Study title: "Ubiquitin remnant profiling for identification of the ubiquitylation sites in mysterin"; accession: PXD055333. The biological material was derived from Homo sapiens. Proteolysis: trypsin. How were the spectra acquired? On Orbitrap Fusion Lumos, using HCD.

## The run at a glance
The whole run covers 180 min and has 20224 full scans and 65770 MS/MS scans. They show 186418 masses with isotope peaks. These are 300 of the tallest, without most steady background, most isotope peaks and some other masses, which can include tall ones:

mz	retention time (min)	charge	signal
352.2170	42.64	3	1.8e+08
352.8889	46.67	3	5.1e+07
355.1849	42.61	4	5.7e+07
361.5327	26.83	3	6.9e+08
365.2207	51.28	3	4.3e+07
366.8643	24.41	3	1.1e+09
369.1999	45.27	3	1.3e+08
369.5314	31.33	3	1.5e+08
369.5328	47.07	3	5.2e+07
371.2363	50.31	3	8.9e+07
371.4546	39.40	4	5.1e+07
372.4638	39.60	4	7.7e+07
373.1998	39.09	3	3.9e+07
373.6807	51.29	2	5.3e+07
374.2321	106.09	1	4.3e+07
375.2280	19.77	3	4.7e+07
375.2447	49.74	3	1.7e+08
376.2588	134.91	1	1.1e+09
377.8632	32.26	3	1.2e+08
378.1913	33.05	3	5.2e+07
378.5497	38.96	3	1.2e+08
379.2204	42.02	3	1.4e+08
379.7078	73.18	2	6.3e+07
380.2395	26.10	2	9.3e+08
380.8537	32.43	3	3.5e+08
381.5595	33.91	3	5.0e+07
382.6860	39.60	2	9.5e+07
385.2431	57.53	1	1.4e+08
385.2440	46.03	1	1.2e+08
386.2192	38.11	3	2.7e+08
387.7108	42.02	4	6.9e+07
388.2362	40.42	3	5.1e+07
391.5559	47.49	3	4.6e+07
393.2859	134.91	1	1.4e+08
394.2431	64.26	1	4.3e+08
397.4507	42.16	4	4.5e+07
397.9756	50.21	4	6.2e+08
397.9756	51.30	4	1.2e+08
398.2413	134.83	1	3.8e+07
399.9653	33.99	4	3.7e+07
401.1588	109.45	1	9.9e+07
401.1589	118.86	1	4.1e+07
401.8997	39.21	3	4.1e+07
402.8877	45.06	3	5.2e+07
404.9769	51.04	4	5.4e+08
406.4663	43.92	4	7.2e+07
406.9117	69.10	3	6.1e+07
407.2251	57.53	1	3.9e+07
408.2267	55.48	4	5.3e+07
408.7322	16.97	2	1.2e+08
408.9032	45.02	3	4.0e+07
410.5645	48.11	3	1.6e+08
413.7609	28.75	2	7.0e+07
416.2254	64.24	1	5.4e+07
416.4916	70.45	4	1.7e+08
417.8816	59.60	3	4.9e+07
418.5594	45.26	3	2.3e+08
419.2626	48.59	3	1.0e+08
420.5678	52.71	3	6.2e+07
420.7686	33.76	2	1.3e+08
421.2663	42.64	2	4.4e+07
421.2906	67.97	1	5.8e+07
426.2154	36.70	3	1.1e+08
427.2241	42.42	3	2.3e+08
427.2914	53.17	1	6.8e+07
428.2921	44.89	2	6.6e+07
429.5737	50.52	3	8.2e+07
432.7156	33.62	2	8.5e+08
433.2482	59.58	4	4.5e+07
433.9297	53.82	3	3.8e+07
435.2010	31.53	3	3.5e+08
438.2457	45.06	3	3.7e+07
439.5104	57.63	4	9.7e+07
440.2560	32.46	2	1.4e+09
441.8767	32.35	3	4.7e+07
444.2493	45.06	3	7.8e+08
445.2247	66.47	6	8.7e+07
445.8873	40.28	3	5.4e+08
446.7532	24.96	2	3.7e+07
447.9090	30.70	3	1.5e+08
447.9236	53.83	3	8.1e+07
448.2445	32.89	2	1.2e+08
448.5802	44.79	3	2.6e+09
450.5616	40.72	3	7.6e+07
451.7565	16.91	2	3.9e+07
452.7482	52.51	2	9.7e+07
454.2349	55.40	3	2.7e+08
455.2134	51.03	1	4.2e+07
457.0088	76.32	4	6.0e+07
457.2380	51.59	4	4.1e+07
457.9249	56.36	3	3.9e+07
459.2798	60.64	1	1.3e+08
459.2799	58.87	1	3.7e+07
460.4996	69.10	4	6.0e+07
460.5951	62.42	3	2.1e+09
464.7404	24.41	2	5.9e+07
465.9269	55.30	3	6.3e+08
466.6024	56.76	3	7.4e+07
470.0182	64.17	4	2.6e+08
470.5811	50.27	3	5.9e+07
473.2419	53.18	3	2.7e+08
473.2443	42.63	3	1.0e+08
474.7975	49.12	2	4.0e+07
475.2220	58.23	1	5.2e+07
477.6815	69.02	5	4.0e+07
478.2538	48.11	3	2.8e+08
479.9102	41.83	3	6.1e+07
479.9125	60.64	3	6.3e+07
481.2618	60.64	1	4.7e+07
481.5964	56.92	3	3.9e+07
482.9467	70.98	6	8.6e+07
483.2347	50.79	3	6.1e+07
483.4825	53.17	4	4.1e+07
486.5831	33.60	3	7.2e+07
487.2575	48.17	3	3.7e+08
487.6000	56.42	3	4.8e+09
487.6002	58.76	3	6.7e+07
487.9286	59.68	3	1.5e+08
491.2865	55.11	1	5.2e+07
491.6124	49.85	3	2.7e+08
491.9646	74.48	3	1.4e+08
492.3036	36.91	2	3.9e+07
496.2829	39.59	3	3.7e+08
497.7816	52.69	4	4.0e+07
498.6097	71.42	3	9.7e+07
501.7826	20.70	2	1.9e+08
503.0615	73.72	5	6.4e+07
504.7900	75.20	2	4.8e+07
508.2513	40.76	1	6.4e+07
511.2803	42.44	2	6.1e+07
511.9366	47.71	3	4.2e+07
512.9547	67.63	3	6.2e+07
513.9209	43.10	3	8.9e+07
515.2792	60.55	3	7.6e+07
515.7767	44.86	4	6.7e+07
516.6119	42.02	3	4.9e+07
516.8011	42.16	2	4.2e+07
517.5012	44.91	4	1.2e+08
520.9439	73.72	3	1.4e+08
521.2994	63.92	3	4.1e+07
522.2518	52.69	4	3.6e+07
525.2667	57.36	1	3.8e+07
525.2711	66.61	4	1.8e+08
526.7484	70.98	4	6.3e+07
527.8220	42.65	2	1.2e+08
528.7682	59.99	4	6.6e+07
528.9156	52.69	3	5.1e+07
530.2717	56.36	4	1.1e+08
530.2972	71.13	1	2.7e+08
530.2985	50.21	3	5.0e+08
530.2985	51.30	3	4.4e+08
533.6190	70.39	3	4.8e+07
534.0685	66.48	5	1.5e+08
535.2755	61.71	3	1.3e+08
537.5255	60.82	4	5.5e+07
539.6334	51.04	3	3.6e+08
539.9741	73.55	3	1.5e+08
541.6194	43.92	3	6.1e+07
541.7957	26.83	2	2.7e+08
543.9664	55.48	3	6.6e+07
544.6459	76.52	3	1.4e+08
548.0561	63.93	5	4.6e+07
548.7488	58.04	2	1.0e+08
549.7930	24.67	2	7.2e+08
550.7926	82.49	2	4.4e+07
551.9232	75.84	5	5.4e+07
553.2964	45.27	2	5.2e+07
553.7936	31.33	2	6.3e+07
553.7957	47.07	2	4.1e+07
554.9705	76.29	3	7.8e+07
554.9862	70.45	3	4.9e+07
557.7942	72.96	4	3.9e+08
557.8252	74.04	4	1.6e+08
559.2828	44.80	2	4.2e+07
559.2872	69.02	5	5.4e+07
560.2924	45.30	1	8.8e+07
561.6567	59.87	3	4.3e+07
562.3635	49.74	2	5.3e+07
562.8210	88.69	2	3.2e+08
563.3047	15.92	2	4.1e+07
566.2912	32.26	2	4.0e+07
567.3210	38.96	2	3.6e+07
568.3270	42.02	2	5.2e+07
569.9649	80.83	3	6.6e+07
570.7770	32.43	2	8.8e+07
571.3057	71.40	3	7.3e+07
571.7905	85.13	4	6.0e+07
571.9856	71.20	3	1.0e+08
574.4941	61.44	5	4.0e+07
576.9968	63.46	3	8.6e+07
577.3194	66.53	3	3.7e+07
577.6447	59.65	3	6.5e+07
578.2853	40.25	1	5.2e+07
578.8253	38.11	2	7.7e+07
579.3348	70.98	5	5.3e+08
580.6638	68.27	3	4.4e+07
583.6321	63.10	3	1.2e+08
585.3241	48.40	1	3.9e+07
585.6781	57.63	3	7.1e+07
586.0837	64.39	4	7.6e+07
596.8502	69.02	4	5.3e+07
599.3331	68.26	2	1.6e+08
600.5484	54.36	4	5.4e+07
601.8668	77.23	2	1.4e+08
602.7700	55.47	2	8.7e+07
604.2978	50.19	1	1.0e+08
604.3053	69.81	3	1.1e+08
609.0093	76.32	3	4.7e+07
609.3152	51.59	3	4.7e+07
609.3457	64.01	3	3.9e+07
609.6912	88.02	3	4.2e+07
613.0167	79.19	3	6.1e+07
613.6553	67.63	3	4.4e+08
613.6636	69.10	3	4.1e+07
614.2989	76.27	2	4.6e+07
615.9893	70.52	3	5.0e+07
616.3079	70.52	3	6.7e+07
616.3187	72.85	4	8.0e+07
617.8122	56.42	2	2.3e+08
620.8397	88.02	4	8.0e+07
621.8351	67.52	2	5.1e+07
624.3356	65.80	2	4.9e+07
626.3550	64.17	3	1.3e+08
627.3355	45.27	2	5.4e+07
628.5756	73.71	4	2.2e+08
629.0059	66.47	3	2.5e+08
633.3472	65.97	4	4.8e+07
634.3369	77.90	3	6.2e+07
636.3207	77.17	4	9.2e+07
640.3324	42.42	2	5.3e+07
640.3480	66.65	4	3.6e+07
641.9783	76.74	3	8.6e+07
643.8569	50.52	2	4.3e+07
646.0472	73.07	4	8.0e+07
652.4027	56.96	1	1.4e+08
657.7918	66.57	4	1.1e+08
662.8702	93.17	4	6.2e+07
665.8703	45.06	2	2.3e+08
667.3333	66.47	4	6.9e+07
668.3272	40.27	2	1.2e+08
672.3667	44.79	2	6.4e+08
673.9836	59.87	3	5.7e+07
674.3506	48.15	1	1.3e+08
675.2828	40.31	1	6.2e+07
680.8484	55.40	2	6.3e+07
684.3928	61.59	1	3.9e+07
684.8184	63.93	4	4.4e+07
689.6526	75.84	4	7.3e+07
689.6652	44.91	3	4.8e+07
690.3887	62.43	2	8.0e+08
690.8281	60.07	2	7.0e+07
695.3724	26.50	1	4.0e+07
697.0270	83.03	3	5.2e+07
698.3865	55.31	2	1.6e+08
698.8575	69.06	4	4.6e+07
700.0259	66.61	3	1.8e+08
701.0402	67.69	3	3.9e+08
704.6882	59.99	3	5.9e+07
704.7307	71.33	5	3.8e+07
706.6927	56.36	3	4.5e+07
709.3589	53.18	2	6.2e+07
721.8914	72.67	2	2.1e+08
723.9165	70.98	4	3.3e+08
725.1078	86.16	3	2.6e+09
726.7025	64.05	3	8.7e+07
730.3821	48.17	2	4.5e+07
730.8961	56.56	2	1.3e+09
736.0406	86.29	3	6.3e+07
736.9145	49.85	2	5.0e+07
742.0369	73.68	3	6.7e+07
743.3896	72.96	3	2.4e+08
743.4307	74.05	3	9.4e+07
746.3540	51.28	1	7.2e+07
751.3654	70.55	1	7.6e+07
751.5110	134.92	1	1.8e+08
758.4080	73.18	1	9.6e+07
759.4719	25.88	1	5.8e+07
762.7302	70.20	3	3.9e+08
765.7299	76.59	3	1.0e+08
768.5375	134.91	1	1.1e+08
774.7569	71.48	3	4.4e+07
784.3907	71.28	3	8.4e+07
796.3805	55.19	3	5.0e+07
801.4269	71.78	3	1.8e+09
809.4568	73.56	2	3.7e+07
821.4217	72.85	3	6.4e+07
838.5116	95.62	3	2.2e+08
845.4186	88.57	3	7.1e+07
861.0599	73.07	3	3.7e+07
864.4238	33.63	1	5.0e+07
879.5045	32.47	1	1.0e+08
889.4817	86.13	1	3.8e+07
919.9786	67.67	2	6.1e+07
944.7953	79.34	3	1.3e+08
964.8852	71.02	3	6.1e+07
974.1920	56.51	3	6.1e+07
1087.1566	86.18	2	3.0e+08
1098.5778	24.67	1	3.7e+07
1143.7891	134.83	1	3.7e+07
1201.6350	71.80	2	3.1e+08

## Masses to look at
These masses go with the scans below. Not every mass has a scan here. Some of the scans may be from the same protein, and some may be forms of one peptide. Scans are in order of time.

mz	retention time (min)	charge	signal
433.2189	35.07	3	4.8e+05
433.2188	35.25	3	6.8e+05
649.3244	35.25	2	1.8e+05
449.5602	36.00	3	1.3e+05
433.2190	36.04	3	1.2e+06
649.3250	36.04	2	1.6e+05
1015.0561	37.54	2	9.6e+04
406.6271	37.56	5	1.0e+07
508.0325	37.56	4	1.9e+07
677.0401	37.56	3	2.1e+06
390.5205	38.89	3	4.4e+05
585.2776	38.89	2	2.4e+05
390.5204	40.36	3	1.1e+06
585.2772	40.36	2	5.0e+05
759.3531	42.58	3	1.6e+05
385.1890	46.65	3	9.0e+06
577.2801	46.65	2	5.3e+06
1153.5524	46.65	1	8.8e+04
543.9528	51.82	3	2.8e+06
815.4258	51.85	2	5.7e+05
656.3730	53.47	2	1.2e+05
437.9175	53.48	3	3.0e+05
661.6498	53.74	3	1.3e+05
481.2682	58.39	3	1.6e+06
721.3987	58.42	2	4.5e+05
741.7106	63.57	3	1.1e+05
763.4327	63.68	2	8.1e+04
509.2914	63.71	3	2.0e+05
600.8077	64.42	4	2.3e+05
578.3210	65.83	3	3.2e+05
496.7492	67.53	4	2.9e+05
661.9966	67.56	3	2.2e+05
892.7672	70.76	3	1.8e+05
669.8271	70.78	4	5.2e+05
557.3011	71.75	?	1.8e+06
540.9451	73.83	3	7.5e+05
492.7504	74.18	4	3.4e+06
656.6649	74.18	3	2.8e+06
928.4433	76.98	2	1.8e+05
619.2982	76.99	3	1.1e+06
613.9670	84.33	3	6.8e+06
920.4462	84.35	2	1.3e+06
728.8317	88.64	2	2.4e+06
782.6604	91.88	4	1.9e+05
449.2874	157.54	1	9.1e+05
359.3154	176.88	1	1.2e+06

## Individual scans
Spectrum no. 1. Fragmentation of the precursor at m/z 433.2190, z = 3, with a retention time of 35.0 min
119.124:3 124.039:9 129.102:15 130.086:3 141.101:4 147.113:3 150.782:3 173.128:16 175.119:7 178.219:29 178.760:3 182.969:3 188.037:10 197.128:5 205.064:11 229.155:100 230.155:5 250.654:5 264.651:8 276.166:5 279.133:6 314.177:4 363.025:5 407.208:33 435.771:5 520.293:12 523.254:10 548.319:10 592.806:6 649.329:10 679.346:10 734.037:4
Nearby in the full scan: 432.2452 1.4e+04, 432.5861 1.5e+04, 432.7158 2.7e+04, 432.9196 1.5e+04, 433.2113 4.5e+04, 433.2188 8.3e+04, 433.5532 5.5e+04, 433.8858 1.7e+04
Likeliest peptide: KK(+114.04)MM(+15.99)EIMTR (confidence 60%) / KK(+114.04)M(+15.99)MEIMTR (confidence 25%) / K(+114.04)KM(+15.99)MEIMTR (confidence 10%)
Too few site-determining ions to place the modification firmly.
From: Small ribosomal subunit protein eS1 (RPS3A, P61247)
Assigned peaks (top candidate): 175.119 [y1], 276.166 [y2], 407.208 [y3], 520.293 [y4], 649.329 [y5]

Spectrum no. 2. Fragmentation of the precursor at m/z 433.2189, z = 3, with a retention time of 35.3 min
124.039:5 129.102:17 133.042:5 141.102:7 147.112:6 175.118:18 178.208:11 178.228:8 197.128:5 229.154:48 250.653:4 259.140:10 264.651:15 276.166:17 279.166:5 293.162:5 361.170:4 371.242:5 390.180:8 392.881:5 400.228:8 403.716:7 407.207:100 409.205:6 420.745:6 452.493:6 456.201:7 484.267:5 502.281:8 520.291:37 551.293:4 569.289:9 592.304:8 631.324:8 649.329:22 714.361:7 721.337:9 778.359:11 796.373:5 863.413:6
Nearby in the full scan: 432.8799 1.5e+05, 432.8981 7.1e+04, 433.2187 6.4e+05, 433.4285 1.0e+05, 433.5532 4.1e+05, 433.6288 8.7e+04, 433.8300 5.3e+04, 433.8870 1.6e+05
Likeliest peptide: KK(+114.04)MM(+15.99)EIMTR (confidence 85%) / K(+114.04)KMM(+15.99)EIMTR (confidence 10%)
Too few site-determining ions to place the modification firmly.
From: Small ribosomal subunit protein eS1 (RPS3A, P61247)
Assigned peaks (top candidate): 175.118 [y1], 259.140 [y2-NH3], 276.166 [y2], 371.242 [b2], 390.180 [y3-NH3], 407.207 [y3], 484.267 [b3-H2O], 502.281 [b3], 520.291 [y4], 631.324 [y5-H2O], 649.329 [b4], 714.361 [b5-CH4SO], 778.359 [b5], 796.373 [y6], 863.413 [y7-CH4SO]

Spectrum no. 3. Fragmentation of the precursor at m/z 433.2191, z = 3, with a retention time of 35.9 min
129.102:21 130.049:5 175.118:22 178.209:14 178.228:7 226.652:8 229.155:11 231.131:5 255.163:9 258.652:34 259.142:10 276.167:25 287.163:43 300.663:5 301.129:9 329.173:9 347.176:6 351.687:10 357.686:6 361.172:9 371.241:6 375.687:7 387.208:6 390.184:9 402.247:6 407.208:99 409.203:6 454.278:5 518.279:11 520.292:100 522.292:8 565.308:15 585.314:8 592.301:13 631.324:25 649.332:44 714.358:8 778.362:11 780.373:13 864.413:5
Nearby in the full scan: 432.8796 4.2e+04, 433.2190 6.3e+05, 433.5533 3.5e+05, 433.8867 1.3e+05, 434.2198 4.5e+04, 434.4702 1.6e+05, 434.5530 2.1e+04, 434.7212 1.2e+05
The same precursor as scan 2. A modification may sit on another residue here, which would move the fragments between the two sites. Recurring here: scan 2's b2, b5, y1, y2, y3 and y4.
Likeliest peptide: KK(+114.04)M(+15.99)MEIMTR (confidence 85%) / K(+114.04)KM(+15.99)MEIMTR (confidence 15%)
Too few site-determining ions to place the modification firmly.
From: Small ribosomal subunit protein eS1 (RPS3A, P61247)
Assigned peaks (top candidate): 175.118 [y1], 259.142 [y2-NH3], 276.167 [y2], 371.241 [b2], 390.184 [y3-NH3], 407.208 [y3], 454.278 [b3-CH4SO], 518.279 [b3], 520.292 [y4], 631.324 [y5-H2O], 649.332 [y5], 714.358 [b5-CH4SO], 778.362 [b5], 780.373 [y6]

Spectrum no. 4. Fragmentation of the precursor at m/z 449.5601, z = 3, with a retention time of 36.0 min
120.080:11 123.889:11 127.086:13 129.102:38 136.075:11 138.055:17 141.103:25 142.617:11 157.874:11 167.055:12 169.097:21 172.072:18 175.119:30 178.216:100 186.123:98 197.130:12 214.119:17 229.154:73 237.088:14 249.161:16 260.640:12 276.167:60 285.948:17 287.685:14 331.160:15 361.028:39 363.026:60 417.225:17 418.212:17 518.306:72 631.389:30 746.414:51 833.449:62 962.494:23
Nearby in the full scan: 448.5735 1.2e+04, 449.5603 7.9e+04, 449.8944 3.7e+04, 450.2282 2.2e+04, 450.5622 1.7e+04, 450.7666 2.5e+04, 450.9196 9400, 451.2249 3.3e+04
Likeliest peptide: NVGNESDIK(+114.04)TR (confidence 99%)
From: 2-5A-dependent ribonuclease (RNASEL, Q05823)
Assigned peaks: 172.072 [internal GN], 175.119 [y1], 186.123 [a2], 214.119 [b2], 276.167 [y2], 417.225 [y6++], 518.306 [y3], 631.389 [y4], 746.414 [y5], 833.449 [y6], 962.494 [y7]

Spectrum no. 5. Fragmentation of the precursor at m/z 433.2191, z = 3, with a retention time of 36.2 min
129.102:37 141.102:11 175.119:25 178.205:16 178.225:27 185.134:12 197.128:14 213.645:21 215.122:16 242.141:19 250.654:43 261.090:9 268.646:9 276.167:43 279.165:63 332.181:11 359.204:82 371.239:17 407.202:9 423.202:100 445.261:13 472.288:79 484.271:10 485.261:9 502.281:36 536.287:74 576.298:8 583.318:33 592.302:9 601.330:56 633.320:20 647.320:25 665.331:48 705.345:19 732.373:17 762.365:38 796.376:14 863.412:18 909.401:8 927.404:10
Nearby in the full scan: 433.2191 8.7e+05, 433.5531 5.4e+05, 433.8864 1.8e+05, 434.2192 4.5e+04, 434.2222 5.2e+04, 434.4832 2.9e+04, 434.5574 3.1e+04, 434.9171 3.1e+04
Same precursor as scan 3 and at about the same time. A modification may sit on another residue here, which would move the fragments between the two sites. Shared peaks include scan 3's b2, y1 and y2.
Likeliest peptide: KK(+114.04)MMEIM(+15.99)TR (confidence 75%) / K(+114.04)KMMEIM(+15.99)TR (confidence 20%)
Too few site-determining ions to place the modification firmly.
From: Small ribosomal subunit protein eS1 (RPS3A, P61247)
Assigned peaks (top candidate): 175.119 [y1], 261.090 [internal ME], 268.646 [y4++], 276.167 [y2], 359.204 [y3-CH4SO], 371.239 [b2], 423.202 [y3], 472.288 [y4-CH4SO], 484.271 [b3-H2O], 485.261 [b3-NH3], 502.281 [b3], 536.287 [y4], 601.330 [y5-CH4SO], 633.320 [b4], 647.320 [y5-H2O], 665.331 [y5], 732.373 [y6-CH4SO], 762.365 [b5], 796.376 [y6], 863.412 [y7-CH4SO], 909.401 [y7-H2O], 927.404 [y7]

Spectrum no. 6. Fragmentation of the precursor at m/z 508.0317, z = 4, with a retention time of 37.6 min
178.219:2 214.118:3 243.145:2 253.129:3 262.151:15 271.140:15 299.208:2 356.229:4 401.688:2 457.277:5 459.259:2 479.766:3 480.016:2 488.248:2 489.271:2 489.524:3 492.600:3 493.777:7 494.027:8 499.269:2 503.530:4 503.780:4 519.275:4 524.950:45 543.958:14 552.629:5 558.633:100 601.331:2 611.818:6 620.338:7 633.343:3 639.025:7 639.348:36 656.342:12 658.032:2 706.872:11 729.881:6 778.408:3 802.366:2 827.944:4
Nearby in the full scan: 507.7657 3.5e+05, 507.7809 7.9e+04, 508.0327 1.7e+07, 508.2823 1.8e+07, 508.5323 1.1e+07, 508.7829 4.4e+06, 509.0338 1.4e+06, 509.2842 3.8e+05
Likeliest peptide: LK(+114.04)TPPRPQGQRPAPESR (confidence 99%)
From: E3 ubiquitin-protein ligase RNF5 (RNF5, Q99942)
Assigned peaks: 262.151 [y2], 271.140 [y5-H2O++], 356.229 [b2], 457.277 [b3], 488.248 [y4], 492.600 [y13+++], 503.530 [prec-H2O++++], 503.780 [prec-NH3++++], 524.950 [y14+++], 558.633 [y15+++], 611.818 [y11++], 633.343 [internal PPRPQG], 639.348 [y16+++], 656.342 [y6], 729.881 [y13-NH3++], 778.408 [y14-NH3++]

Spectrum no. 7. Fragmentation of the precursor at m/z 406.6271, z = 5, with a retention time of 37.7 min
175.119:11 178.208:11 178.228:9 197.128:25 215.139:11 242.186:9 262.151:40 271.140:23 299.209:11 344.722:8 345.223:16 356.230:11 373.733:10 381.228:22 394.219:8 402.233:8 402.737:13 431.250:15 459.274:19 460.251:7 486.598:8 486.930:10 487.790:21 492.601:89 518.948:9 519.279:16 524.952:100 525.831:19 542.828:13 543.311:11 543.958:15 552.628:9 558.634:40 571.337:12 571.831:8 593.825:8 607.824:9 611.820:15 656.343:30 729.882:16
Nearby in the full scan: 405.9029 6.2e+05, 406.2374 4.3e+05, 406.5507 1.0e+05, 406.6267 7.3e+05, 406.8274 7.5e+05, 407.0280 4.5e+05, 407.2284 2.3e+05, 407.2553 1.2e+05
The same neutral mass as scan 6, in a different charge state and at about the same time. Shared peaks include that scan's b2, y2, y6, y11++, y13+++, y14+++ and y15+++.
Likeliest peptide: LK(+114.04)TPPRPQGQRPAPESR (confidence 99%)
From: E3 ubiquitin-protein ligase RNF5 (RNF5, Q99942)
Assigned peaks: 175.119 [y1], 262.151 [y2], 271.140 [y5-H2O++], 356.230 [b2], 460.251 [y12+++], 492.601 [y13+++], 524.952 [y14+++], 558.634 [y15+++], 611.820 [y11++], 656.343 [y6], 729.882 [y13-NH3++]

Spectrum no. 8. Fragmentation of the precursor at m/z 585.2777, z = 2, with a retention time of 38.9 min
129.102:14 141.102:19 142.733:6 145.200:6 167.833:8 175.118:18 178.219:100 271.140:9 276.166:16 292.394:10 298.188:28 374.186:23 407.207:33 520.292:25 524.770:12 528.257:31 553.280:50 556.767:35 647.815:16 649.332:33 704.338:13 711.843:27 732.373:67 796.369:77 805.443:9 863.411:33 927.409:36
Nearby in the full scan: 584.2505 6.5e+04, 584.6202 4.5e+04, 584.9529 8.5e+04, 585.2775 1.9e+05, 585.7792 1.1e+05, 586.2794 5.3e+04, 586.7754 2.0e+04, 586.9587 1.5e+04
Against scan 2, the neutral mass is about 128.09 Da lighter. Recurring here: that scan's y1, y2, y3, y4 and y6. Moved by the same mass: scan 2's b3 to 374.186 (b2 here).
Likeliest peptide: K(+114.04)MM(+15.99)EIMTR (confidence 99%)
From: Small ribosomal subunit protein eS1 (RPS3A, P61247)
Assigned peaks: 175.118 [y1], 276.166 [y2], 374.186 [b2], 407.207 [y3], 520.292 [y4], 553.280 [prec-CH4SO++], 649.332 [y5], 732.373 [y6-CH4SO], 796.369 [y6], 863.411 [y7-CH4SO], 927.409 [y7]

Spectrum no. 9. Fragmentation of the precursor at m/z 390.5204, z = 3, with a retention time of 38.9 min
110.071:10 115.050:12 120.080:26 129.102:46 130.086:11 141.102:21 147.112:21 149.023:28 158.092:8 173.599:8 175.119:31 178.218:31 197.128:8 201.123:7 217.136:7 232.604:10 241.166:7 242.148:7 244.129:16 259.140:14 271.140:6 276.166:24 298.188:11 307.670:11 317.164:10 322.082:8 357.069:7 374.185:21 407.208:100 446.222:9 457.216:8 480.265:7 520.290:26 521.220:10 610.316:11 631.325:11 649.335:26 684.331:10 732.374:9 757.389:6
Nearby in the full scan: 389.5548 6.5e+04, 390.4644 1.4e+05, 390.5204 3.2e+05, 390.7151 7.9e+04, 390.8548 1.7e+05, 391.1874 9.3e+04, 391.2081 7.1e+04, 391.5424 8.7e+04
The same neutral mass as scan 8, at another charge and at about the same time. Shared peaks include that scan's b2, y1, y2, y3, y4 and y5.
Likeliest peptide: K(+114.04)MM(+15.99)EIMTR (confidence 95%)
From: Small ribosomal subunit protein eS1 (RPS3A, P61247)
Assigned peaks: 158.092 [y1-NH3], 175.119 [y1], 259.140 [y2-NH3], 276.166 [y2], 374.185 [b2], 407.208 [y3], 520.290 [y4], 521.220 [b3], 631.325 [y5-H2O], 649.335 [y5], 732.374 [y6-CH4SO]

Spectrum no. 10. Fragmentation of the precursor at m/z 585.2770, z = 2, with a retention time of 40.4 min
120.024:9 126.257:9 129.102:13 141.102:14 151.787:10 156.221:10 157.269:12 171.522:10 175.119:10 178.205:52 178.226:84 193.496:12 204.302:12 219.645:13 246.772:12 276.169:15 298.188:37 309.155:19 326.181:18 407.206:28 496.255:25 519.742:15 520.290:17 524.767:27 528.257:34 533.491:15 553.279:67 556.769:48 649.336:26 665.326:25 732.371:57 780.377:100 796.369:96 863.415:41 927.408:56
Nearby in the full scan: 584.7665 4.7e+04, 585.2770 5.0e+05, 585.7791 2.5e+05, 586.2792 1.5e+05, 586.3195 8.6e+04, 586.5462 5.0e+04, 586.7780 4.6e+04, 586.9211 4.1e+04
The same neutral mass as scan 9, at another charge. Shared peaks include that scan's y1, y2, y3, y4 and y5.
Likeliest peptide: K(+114.04)MM(+15.99)EIMTR (confidence 60%) / K(+114.04)M(+15.99)MEIMTR (confidence 40%)
Too few site-determining ions to place the modification firmly.
From: Small ribosomal subunit protein eS1 (RPS3A, P61247)
Assigned peaks (top candidate): 175.119 [y1], 276.169 [y2], 407.206 [y3], 520.290 [y4], 553.279 [prec-CH4SO++], 649.336 [y5], 732.371 [y6-CH4SO], 796.369 [y6], 863.415 [y7-CH4SO], 927.408 [y7]

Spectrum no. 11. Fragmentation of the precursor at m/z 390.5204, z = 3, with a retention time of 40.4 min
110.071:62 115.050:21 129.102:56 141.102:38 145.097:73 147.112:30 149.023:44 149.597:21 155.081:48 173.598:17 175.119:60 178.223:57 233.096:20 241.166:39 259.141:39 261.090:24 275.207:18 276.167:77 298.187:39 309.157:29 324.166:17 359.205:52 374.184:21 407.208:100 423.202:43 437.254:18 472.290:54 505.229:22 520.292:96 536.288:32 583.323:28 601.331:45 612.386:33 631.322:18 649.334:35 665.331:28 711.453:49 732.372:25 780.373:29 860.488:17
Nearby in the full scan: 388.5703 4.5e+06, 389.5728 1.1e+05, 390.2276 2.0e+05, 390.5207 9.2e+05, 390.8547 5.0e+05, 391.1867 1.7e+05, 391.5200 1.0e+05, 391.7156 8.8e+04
The same precursor as scan 9. The peaks in common include scan 9's b2, y1, y2, y3, y4 and y5.
Likeliest peptide: K(+114.04)MM(+15.99)EIMTR (confidence 65%) / K(+114.04)M(+15.99)MEIMTR (confidence 25%) / K(+114.04)MMEIM(+15.99)TR (confidence 10%)
Too few site-determining ions to place the modification firmly.
From: Small ribosomal subunit protein eS1 (RPS3A, P61247)
Assigned peaks (top candidate): 175.119 [y1], 259.141 [y2-NH3], 276.167 [y2], 374.184 [b2], 407.208 [y3], 520.292 [y4], 631.322 [y5-H2O], 649.334 [y5], 732.372 [y6-CH4SO]

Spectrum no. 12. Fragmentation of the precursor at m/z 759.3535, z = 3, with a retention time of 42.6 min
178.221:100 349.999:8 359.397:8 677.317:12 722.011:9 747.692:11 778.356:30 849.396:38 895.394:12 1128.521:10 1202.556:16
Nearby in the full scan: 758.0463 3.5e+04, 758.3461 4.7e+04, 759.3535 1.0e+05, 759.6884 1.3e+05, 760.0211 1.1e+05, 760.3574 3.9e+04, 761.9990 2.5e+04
Likeliest peptide: LMELHGEGSSSGK(+114.04)ATGDETGAK (confidence 60%)
From: Small ribosomal subunit protein eS1 (RPS3A, P61247), if the peptide is right
Assigned peaks: 677.317 [y7], 778.356 [y8], 849.396 [y9], 895.394 [y18++], 1128.521 [b11]

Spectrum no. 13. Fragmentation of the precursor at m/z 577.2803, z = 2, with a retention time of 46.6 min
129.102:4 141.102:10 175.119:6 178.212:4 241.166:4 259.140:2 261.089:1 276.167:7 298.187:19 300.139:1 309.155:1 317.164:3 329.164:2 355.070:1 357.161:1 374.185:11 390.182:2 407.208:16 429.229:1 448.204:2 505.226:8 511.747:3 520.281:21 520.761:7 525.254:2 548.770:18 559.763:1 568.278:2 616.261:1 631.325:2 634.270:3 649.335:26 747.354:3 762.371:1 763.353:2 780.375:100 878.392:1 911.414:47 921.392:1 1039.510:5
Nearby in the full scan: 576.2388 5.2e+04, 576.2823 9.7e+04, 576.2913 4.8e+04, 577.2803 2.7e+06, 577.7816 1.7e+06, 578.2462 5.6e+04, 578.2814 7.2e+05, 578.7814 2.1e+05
Relative to scan 9, this peptide measures about 15.99 Da lighter. Recurring here: scan 9's b2, y1, y2, y3 and y5. Shifted by that mass: scan 9's b3 to 505.226.
Likeliest peptide: K(+114.04)MMEIMTR (confidence 99%)
From: Small ribosomal subunit protein eS1 (RPS3A, P61247)
Assigned peaks: 175.119 [y1], 259.140 [y2-NH3], 261.089 [internal ME], 276.167 [y2], 357.161 [b2-NH3], 374.185 [b2], 390.182 [y3-NH3], 407.208 [y3], 505.226 [b3], 568.278 [prec-H2O++], 616.261 [b4-H2O], 631.325 [y5-H2O], 634.270 [b4], 649.335 [y5], 747.354 [b5], 762.371 [y6-H2O], 763.353 [y6-NH3], 780.375 [y6], 878.392 [b6], 911.414 [y7]

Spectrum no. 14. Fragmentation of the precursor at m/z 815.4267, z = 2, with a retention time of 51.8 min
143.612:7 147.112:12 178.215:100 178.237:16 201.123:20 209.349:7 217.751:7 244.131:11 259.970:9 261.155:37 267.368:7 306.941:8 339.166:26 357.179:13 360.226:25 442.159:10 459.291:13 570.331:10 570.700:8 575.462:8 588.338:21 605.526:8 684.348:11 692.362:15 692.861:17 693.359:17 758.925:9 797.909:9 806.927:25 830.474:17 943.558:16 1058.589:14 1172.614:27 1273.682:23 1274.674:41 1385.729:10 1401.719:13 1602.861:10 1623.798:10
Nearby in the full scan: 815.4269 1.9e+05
Likeliest peptide: EVQTNDLK(+114.04)EVVNK (confidence 99%)
From: Small ribosomal subunit protein eS1 (RPS3A, P61247)
Assigned peaks: 147.112 [y1], 201.123 [a2], 244.131 [y2-NH3], 261.155 [y2], 339.166 [b3-H2O], 357.179 [b3], 360.226 [y3], 459.291 [y4], 570.331 [y5-H2O], 588.338 [y5], 692.362 [y11-H2O++], 692.861 [y11-NH3++], 693.359 [y11-NH3++ 13C], 806.927 [prec-NH3++], 830.474 [y6], 943.558 [y7], 1058.589 [y8], 1172.614 [y9], 1273.682 [y10], 1401.719 [y11]

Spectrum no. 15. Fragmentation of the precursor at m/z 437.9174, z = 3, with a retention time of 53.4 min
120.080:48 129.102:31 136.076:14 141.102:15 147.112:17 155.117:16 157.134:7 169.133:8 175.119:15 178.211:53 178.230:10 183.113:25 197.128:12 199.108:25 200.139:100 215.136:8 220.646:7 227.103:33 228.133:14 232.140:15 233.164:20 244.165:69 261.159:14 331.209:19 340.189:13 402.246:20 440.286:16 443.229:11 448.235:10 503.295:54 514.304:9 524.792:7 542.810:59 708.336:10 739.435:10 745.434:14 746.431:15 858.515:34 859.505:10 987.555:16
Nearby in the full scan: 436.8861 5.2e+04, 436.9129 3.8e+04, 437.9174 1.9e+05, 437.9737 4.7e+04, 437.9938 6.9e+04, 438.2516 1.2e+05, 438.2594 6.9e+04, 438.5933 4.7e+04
Likeliest peptide: NLPELK(+114.04)TAVGR (confidence 99%)
From: RUN and FYVE domain-containing protein 1 (RUFY1, Q96T51)
Assigned peaks: 175.119 [y1], 200.139 [a2], 228.133 [b2], 232.140 [y2], 331.209 [y3], 340.189 [internal LPE], 402.246 [y4], 503.295 [y5], 542.810 [y9++], 745.434 [y6], 858.515 [y7], 987.555 [y8]

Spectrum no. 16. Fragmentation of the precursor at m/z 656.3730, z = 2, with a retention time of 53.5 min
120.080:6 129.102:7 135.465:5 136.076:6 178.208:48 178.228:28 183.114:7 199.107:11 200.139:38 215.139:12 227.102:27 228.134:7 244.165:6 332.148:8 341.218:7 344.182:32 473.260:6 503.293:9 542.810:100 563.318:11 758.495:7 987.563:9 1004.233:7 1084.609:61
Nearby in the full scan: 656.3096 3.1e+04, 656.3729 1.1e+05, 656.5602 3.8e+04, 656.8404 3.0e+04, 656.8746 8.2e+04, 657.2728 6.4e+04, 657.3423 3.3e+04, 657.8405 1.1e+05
The same neutral mass as scan 15, in a different charge state and at about the same time. Recurring here: that scan's b2, y5, y8 and y9++.
Likeliest peptide: NLPELK(+114.04)TAVGR (confidence 90%)
From: RUN and FYVE domain-containing protein 1 (RUFY1, Q96T51)
Assigned peaks: 199.107 [internal PE-CO], 200.139 [a2], 227.102 [internal PE], 228.134 [b2], 503.293 [y5], 542.810 [y9++], 987.563 [y8], 1084.609 [y9]

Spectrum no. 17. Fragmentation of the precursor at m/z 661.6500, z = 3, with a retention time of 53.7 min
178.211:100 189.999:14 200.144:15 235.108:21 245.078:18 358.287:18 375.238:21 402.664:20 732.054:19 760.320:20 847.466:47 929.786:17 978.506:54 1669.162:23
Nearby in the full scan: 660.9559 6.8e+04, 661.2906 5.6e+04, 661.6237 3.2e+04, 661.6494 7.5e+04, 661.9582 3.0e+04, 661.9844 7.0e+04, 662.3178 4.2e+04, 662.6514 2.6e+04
Likeliest peptide: QTEDLTSTEMTEK(+114.04)SIR (confidence 60%)
From: Centromere protein P (CENPP, Q6IPU0), if the peptide is right
Assigned peaks: 375.238 [y3], 847.466 [y6], 978.506 [y7]

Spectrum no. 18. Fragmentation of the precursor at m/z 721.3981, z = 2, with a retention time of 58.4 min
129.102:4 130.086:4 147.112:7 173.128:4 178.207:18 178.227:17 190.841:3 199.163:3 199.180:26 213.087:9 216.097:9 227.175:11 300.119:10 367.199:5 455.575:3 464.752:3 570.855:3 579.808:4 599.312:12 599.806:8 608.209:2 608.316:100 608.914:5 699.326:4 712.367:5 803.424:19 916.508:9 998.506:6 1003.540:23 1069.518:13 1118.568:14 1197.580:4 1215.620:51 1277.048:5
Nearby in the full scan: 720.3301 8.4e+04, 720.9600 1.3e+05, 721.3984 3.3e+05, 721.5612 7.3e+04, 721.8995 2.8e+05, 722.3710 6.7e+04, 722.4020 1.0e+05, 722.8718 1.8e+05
Likeliest peptide: LIPDSIGK(+114.04)DIEK (confidence 99%)
From: Small ribosomal subunit protein eS1 (RPS3A, P61247)
Assigned peaks: 129.102 [y1-H2O], 130.086 [y1-NH3], 147.112 [y1], 199.180 [a2], 213.087 [internal PD], 227.175 [b2], 300.119 [internal PDS], 599.312 [y10-H2O++], 599.806 [y10-NH3++], 608.316 [y10++], 803.424 [y6], 916.508 [y7], 1003.540 [y8], 1118.568 [y9], 1215.620 [y10]

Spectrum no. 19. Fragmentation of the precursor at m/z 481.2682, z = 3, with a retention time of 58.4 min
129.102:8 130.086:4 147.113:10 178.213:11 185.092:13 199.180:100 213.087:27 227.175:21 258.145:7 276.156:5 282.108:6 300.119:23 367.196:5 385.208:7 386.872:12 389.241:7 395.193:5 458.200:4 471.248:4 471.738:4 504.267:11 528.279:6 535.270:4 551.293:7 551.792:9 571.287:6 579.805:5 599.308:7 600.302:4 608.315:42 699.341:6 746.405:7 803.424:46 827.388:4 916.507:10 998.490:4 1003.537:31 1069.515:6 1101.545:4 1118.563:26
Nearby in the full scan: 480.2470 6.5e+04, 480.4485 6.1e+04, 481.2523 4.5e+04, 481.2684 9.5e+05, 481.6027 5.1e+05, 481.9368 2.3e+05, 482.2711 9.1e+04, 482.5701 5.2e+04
Same neutral mass as scan 18, in a different charge state and at about the same time. Recurring here: that scan's b2, y1, y6, y7, y8, y9 and y10++.
Likeliest peptide: LIPDSIGK(+114.04)DIEK (confidence 99%)
From: Small ribosomal subunit protein eS1 (RPS3A, P61247)
Assigned peaks: 129.102 [y1-H2O], 130.086 [y1-NH3], 147.113 [y1], 185.092 [internal PD-CO], 199.180 [a2], 213.087 [internal PD], 227.175 [b2], 258.145 [y2-H2O], 276.156 [y2], 282.108 [internal PDS-H2O], 300.119 [internal PDS], 389.241 [y3], 504.267 [y4], 528.279 [internal IGK(+114.04)D], 599.308 [y10-H2O++], 600.302 [internal K(+114.04)DIE], 608.315 [y10++], 746.405 [y5], 803.424 [y6], 916.507 [y7], 1003.537 [y8], 1101.545 [y9-NH3], 1118.563 [y9]

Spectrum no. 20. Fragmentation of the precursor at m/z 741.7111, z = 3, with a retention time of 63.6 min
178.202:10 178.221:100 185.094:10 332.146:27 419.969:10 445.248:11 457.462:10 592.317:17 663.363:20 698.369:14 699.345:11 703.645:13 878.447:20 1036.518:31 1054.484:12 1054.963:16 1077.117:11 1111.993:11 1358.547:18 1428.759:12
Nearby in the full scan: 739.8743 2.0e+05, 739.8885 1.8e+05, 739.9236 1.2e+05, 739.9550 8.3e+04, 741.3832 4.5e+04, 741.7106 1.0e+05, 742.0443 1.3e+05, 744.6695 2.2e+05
Likeliest peptide: YNPEQTK(+114.04)VLSASQAFAAQR (confidence 90%)
From: 1-acyl-sn-glycerol-3-phosphate acyltransferase epsilon (AGPAT5, Q9NUQ2)
Assigned peaks: 445.248 [y4], 592.317 [y5], 663.363 [y6], 878.447 [y8], 1036.518 [y10]

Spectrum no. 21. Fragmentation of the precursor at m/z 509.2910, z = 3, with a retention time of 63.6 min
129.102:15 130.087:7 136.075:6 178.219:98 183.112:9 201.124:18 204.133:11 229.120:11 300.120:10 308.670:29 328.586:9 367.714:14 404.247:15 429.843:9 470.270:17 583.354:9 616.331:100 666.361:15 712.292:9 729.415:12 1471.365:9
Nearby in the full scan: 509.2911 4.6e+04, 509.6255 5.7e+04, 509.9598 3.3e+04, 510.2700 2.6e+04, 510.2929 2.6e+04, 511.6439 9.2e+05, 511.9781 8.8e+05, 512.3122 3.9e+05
Likeliest peptide: EVVNK(+114.04)LIPDSIGK (confidence 90%)
From: Small ribosomal subunit protein eS1 (RPS3A, P61247)
Assigned peaks: 129.102 [y1-H2O], 130.087 [y1-NH3], 201.124 [a2], 204.133 [y2], 229.120 [b2], 300.120 [internal PDS], 308.670 [y6++], 404.247 [y4], 470.270 [internal NK(+114.04)L], 583.354 [internal NK(+114.04)LI], 616.331 [y6], 666.361 [b5-H2O], 729.415 [y7]

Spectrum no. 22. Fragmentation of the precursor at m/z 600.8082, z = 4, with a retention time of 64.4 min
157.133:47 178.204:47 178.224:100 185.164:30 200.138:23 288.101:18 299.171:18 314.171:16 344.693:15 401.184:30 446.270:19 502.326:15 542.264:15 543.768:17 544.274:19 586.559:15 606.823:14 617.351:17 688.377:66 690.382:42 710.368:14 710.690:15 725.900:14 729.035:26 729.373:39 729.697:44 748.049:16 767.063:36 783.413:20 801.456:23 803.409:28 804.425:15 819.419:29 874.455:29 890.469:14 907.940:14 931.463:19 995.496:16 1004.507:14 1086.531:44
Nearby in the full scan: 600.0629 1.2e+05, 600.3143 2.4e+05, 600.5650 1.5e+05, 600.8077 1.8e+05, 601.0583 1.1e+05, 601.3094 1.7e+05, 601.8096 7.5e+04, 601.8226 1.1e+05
Likeliest peptide: AINLQMFHK(+114.04)AQNAESSLQQK (confidence 90%)
From: RUN and FYVE domain-containing protein 1 (RUFY1, Q96T51)
Assigned peaks: 157.133 [a2], 299.171 [b3], 690.382 [y6], 819.419 [y7], 890.469 [y8], 1004.507 [y9]

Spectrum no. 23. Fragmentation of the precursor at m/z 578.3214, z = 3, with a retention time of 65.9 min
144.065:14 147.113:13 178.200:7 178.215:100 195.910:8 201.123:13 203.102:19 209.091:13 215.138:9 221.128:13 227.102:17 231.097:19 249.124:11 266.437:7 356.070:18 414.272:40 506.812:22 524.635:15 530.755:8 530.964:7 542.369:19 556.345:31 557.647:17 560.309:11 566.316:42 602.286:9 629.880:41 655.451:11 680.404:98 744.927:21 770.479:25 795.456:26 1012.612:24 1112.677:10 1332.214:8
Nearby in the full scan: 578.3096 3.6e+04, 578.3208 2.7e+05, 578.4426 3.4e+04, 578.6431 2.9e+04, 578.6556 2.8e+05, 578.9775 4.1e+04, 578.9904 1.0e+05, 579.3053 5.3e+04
Likeliest peptide: (+42.01)-TTETFVK(+114.04)DIKPGLK (confidence 99%)
From: SOSS complex subunit B1 (NABP2, Q9BQ15)
Assigned peaks: 144.065 [b1], 147.113 [y1], 203.102 [internal TE-CO], 221.128 [internal TF-CO], 227.102 [b2-H2O], 231.097 [internal TE], 249.124 [internal TF], 414.272 [y4], 506.812 [y8++], 530.755 [b8-H2O++], 542.369 [y5], 556.345 [y9++], 629.880 [y10++], 655.451 [y6], 680.404 [y11++], 744.927 [y12++], 770.479 [y7], 795.456 [y13++], 1012.612 [y8]

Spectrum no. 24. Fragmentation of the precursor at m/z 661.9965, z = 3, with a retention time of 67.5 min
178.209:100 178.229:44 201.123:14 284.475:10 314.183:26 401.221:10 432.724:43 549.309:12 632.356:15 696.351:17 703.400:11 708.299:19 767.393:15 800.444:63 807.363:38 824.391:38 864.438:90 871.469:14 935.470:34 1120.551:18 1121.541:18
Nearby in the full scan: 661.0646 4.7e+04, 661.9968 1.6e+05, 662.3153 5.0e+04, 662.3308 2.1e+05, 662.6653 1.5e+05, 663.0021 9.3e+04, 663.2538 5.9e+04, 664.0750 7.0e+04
Likeliest peptide: KDWYDVK(+114.04)APAM(+15.99)FNIR (confidence 99%)
From: Small ribosomal subunit protein eS1 (RPS3A, P61247)
Assigned peaks: 314.183 [internal K(+114.04)A], 432.724 [y7++], 549.309 [y4], 632.356 [y5-CH4SO], 696.351 [y5], 708.299 [b5], 767.393 [y6], 800.444 [y7-CH4SO], 807.363 [b6], 864.438 [y7], 935.470 [y8], 1120.551 [b8]

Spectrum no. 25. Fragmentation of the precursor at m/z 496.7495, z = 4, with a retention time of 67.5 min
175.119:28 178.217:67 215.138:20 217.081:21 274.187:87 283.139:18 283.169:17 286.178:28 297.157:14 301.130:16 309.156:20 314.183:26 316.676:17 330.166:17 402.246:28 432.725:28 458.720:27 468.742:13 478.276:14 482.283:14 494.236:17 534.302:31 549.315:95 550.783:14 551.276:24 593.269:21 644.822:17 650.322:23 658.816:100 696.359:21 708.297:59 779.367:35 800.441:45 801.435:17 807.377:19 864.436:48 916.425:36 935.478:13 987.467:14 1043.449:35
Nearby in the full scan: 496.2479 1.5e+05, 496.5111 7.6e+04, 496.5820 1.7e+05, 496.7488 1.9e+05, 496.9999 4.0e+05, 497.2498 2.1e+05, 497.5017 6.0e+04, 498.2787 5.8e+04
Same neutral mass as scan 24, at another charge and at about the same time. The peaks in common include that scan's b5, b6, y4, y5, y7, y7++ and y8.
Likeliest peptide: KDWYDVK(+114.04)APAM(+15.99)FNIR (confidence 99%)
From: Small ribosomal subunit protein eS1 (RPS3A, P61247)
Assigned peaks: 175.119 [y1], 402.246 [y3], 432.725 [y7++], 549.315 [y4], 593.269 [b4], 644.822 [b10++], 696.359 [y5], 708.297 [b5], 800.441 [y7-CH4SO], 807.377 [b6], 864.436 [y7], 935.478 [y8]

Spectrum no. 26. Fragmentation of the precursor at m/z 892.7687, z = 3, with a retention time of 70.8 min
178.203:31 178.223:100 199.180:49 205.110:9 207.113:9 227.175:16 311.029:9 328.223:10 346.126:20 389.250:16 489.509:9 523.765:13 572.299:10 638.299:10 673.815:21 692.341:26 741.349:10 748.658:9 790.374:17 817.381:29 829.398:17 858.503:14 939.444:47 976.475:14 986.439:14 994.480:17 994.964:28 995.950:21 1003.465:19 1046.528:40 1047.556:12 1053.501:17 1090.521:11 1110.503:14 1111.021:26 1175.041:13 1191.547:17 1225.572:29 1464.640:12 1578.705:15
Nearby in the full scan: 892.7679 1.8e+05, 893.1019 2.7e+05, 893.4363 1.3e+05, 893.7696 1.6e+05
Likeliest peptide: LITEDVQGK(+114.04)NC(+57.02)LTNFHGMDLTR (confidence 99%)
From: Small ribosomal subunit protein eS1 (RPS3A, P61247)
Assigned peaks: 199.180 [a2], 227.175 [b2], 328.223 [b3], 346.126 [internal TED], 389.250 [y3], 572.299 [b5], 692.341 [y6], 817.381 [y20+++], 829.398 [y7], 939.444 [y15++], 976.475 [y8], 994.480 [y16-H2O++], 994.964 [y16-NH3++], 1003.465 [y16++], 1090.521 [y9], 1110.503 [y18++], 1175.041 [y19++], 1191.547 [y10], 1225.572 [y20++], 1578.705 [y13]

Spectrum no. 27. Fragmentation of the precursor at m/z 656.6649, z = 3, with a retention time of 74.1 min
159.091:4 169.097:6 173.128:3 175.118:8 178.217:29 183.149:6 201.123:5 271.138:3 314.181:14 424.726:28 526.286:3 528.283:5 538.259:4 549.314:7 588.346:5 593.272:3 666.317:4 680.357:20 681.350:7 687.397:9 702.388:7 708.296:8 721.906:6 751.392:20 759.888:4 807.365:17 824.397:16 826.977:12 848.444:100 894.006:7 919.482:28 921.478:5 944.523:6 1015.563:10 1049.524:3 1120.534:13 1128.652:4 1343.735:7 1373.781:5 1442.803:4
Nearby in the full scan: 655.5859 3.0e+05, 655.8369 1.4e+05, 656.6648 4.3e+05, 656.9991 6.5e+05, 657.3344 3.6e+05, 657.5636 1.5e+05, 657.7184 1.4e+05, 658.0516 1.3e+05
Compared with scan 24, the neutral mass is about 15.99 Da lighter. Recurring here: that scan's b5, b6, b8 and y4. Moved by the same mass, divided by the ion's charge: that scan's y5 to 680.357, y6 to 751.392, y7 to 848.444, y7++ to 424.726, y8 to 919.482.
Likeliest peptide: KDWYDVK(+114.04)APAMFNIR (confidence 99%)
From: Small ribosomal subunit protein eS1 (RPS3A, P61247)
Assigned peaks: 159.091 [imm W], 169.097 [internal AP], 175.118 [y1], 314.181 [internal K(+114.04)A], 424.726 [y7++], 549.314 [y4], 593.272 [b4], 680.357 [y5], 708.296 [b5], 751.392 [y6], 807.365 [b6], 848.444 [y7], 919.482 [y8], 1120.534 [b8]

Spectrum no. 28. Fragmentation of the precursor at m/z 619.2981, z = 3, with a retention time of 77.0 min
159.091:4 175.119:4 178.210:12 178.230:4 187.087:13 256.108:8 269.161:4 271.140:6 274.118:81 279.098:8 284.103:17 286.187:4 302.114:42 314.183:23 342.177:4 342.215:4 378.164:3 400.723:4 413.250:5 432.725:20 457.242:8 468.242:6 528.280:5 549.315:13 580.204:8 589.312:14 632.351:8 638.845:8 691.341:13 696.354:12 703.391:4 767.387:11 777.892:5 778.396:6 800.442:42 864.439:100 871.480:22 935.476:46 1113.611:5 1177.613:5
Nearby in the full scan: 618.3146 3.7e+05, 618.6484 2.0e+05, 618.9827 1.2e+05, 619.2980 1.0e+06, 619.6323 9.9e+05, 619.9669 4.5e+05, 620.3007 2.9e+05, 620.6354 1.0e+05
Relative to scan 24, this peptide measures about 128.10 Da lighter. The peaks in common include that scan's y4, y5, y6, y7, y7++ and y8. Moved by the same mass: scan 24's b5 to 580.204 (b4 here).
Likeliest peptide: DWYDVK(+114.04)APAM(+15.99)FNIR (confidence 99%)
From: Small ribosomal subunit protein eS1 (RPS3A, P61247)
Assigned peaks: 159.091 [imm W], 175.119 [y1], 274.118 [a2], 279.098 [internal YD], 284.103 [b2-H2O], 286.187 [internal K(+114.04)A-CO], 302.114 [b2], 314.183 [internal K(+114.04)A], 342.215 [internal VK(+114.04)], 378.164 [internal YDV], 400.723 [y7-CH4SO++], 413.250 [internal VK(+114.04)A], 432.725 [y7++], 457.242 [internal DVK(+114.04)], 468.242 [y8++], 528.280 [internal DVK(+114.04)A], 549.315 [y4], 580.204 [b4], 589.312 [y9++], 632.351 [y5-CH4SO], 638.845 [y10++], 696.354 [y5], 703.391 [y6-CH4SO], 767.387 [y6], 777.892 [y12++], 778.396 [y12++ 13C], 800.442 [y7-CH4SO], 864.439 [y7], 871.480 [y8-CH4SO], 935.476 [y8], 1113.611 [y9-CH4SO], 1177.613 [y9]

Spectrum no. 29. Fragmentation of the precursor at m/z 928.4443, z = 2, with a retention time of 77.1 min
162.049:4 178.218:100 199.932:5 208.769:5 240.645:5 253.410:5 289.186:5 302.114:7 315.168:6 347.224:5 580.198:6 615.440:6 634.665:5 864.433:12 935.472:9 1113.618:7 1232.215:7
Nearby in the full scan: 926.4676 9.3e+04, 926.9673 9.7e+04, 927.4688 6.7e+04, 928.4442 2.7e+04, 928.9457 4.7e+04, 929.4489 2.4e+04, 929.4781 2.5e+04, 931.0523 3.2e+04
The same neutral mass as scan 28, at another charge and at about the same time. Shared peaks include that scan's b2, b4, y7 and y8.
Likeliest peptide: DWYDVK(+114.04)APAM(+15.99)FNIR (confidence 90%)
From: Small ribosomal subunit protein eS1 (RPS3A, P61247)
Assigned peaks: 302.114 [b2], 580.198 [b4], 864.433 [y7], 935.472 [y8], 1113.618 [y9-CH4SO]

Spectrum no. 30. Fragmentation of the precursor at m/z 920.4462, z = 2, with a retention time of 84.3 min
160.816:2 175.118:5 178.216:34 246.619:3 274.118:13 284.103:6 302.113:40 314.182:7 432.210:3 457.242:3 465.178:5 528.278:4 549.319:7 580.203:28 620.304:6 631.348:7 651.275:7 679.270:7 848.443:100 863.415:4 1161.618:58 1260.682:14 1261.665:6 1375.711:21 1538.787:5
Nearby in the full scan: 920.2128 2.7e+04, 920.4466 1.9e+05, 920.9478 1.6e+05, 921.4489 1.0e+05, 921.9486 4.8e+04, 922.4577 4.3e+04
Compared with scan 28, the neutral mass is about 15.99 Da lighter. Shared peaks include scan 28's b2, b4, y1 and y4. Moved by the same mass: scan 28's y7 to 848.443, y9 to 1161.618.
Likeliest peptide: DWYDVK(+114.04)APAMFNIR (confidence 99%)
From: Small ribosomal subunit protein eS1 (RPS3A, P61247)
Assigned peaks: 175.118 [y1], 274.118 [a2], 284.103 [b2-H2O], 302.113 [b2], 314.182 [internal K(+114.04)A], 457.242 [internal DVK(+114.04)], 465.178 [b3], 528.278 [internal DVK(+114.04)A], 549.319 [y4], 580.203 [b4], 620.304 [internal YDVK(+114.04)], 651.275 [a5], 679.270 [b5], 848.443 [y7], 1161.618 [y9], 1260.682 [y10], 1375.711 [y11], 1538.787 [y12]

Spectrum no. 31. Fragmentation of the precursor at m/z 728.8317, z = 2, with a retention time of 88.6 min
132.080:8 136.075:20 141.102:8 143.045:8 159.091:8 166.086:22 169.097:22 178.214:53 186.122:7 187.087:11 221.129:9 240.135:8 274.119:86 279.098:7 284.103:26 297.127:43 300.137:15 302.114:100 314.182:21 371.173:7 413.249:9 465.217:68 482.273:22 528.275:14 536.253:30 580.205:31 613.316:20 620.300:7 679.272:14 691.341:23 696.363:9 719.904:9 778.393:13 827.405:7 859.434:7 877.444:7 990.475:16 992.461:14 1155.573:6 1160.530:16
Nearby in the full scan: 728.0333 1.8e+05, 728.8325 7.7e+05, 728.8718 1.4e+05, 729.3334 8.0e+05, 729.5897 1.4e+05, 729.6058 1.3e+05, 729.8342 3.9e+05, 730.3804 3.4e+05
Relative to scan 30, this peptide measures about 383.23 Da lighter. Shared peaks include scan 30's b2, b4 and b5. Shifted by that mass: that scan's y4 to 166.086 (y1 here), y7 to 465.217 (y4 here), y9 to 778.393 (y6 here).
Likeliest peptide: DWYDVK(+114.04)APAMF (confidence 99%)
From: Small ribosomal subunit protein eS1 (RPS3A, P61247)
Assigned peaks: 136.075 [imm Y], 141.102 [internal AP-CO], 159.091 [imm W], 166.086 [y1], 169.097 [internal AP], 240.135 [internal APA], 274.119 [a2], 279.098 [internal YD], 284.103 [b2-H2O], 297.127 [y2], 300.137 [internal PAM], 302.114 [b2], 314.182 [internal K(+114.04)A], 371.173 [internal APAM], 413.249 [internal VK(+114.04)A], 465.217 [y4], 482.273 [internal K(+114.04)APA], 528.275 [internal DVK(+114.04)A], 536.253 [y5], 580.205 [b4], 620.300 [internal YDVK(+114.04)], 679.272 [b5], 778.393 [y6], 1160.530 [b9]

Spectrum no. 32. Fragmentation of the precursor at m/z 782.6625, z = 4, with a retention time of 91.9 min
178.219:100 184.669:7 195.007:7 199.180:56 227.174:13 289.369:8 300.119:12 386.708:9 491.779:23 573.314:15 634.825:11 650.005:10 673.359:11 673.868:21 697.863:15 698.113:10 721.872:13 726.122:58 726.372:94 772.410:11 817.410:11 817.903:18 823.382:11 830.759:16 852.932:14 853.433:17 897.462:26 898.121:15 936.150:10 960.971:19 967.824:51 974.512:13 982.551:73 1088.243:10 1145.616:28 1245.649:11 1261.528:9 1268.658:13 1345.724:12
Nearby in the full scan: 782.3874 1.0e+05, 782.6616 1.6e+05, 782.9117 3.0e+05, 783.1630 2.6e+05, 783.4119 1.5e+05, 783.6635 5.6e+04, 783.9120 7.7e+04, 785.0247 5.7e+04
Likeliest peptide: LIPDSIGK(+114.04)DIEKAC(+57.02)QSIYPLHDVFVR (confidence 50%) / LIPDSIGKDIEK(+114.04)AC(+57.02)QSIYPLHDVFVR (confidence 40%)
Too few site-determining ions to place the modification firmly.
From: Small ribosomal subunit protein eS1 (RPS3A, P61247)
Assigned peaks (top candidate): 199.180 [a2], 227.174 [b2], 300.119 [internal PDS], 386.708 [y6++], 491.779 [y8++], 573.314 [y9++], 673.359 [y11++], 726.122 [y24++++], 726.372 [y24++++ 13C], 772.410 [y6], 817.410 [y13++], 852.932 [y14++], 853.433 [y14++ 13C], 967.824 [y24+++], 982.551 [y8], 1145.616 [y9], 1345.724 [y11]

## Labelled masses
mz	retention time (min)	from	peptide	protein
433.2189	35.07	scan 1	KK(+114.04)MM(+15.99)EIMTR (site uncertain)	RPS3A
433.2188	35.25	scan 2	KK(+114.04)MM(+15.99)EIMTR (site uncertain)	RPS3A
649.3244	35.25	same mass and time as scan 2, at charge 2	KK(+114.04)MM(+15.99)EIMTR (site uncertain)	RPS3A
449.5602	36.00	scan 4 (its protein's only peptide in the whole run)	NVGNESDIK(+114.04)TR	RNASEL (rests on one peptide)
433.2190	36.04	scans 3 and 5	KK(+114.04)M(+15.99)MEIMTR (site uncertain)	RPS3A
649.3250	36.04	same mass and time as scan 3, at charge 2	KK(+114.04)M(+15.99)MEIMTR (site uncertain)	RPS3A
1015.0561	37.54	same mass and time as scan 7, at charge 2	LK(+114.04)TPPRPQGQRPAPESR	RNF5
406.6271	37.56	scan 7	LK(+114.04)TPPRPQGQRPAPESR	RNF5
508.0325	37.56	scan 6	LK(+114.04)TPPRPQGQRPAPESR	RNF5
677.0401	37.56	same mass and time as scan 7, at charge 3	LK(+114.04)TPPRPQGQRPAPESR	RNF5
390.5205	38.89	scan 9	K(+114.04)MM(+15.99)EIMTR	RPS3A
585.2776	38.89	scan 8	K(+114.04)MM(+15.99)EIMTR	RPS3A
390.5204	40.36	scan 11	K(+114.04)MM(+15.99)EIMTR (site uncertain)	RPS3A
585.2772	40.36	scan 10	K(+114.04)MM(+15.99)EIMTR (site uncertain)	RPS3A
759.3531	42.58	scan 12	LMELHGEGSSSGK(+114.04)ATGDETGAK (uncertain)	RPS3A, if the peptide is right
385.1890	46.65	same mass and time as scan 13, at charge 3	K(+114.04)MMEIMTR	RPS3A
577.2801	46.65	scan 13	K(+114.04)MMEIMTR	RPS3A
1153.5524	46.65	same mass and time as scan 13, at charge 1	K(+114.04)MMEIMTR	RPS3A
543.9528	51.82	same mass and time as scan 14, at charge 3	EVQTNDLK(+114.04)EVVNK	RPS3A
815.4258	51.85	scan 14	EVQTNDLK(+114.04)EVVNK	RPS3A
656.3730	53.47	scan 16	NLPELK(+114.04)TAVGR	RUFY1
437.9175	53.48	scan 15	NLPELK(+114.04)TAVGR	RUFY1
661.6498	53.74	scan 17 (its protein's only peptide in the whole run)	QTEDLTSTEMTEK(+114.04)SIR (uncertain)	CENPP, if the peptide is right (rests on one peptide)
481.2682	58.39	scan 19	LIPDSIGK(+114.04)DIEK	RPS3A
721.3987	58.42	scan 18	LIPDSIGK(+114.04)DIEK	RPS3A
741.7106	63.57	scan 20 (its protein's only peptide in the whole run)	YNPEQTK(+114.04)VLSASQAFAAQR	AGPAT5 (rests on one peptide)
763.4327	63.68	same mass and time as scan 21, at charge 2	EVVNK(+114.04)LIPDSIGK	RPS3A
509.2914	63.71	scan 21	EVVNK(+114.04)LIPDSIGK	RPS3A
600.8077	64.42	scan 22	AINLQMFHK(+114.04)AQNAESSLQQK	RUFY1
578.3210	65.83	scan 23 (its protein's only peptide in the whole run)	(+42.01)-TTETFVK(+114.04)DIKPGLK	NABP2 (rests on one peptide)
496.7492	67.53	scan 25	KDWYDVK(+114.04)APAM(+15.99)FNIR	RPS3A
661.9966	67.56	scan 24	KDWYDVK(+114.04)APAM(+15.99)FNIR	RPS3A
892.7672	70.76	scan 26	LITEDVQGK(+114.04)NC(+57.02)LTNFHGMDLTR	RPS3A
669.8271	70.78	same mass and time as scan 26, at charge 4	LITEDVQGK(+114.04)NC(+57.02)LTNFHGMDLTR	RPS3A
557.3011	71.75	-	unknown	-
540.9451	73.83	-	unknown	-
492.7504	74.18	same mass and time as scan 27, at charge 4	KDWYDVK(+114.04)APAMFNIR	RPS3A
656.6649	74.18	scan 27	KDWYDVK(+114.04)APAMFNIR	RPS3A
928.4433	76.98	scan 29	DWYDVK(+114.04)APAM(+15.99)FNIR	RPS3A
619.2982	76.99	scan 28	DWYDVK(+114.04)APAM(+15.99)FNIR	RPS3A
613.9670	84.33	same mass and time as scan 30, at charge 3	DWYDVK(+114.04)APAMFNIR	RPS3A
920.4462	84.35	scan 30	DWYDVK(+114.04)APAMFNIR	RPS3A
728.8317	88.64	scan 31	DWYDVK(+114.04)APAMF	RPS3A
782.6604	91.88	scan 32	LIPDSIGK(+114.04)DIEKAC(+57.02)QSIYPLHDVFVR (site uncertain)	RPS3A
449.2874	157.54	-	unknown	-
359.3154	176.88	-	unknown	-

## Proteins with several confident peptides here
- Scans 1, 2, 3, 5, 8, 9, 10, 11, 13, 14, 18, 19, 21, 24, 25, 26, 27, 28, 29, 30, 31 and 32: 10 peptides of Small ribosomal subunit protein eS1 (RPS3A, P61247). These scans cover residues 28-42, 86-107 and 166-213 of its 264 residues. Scan 12 may belong here too.
- Scans 15, 16 and 22: 2 peptides of RUN and FYVE domain-containing protein 1 (RUFY1, Q96T51). These scans cover residues 196-206 and 461-480 of its 708 residues.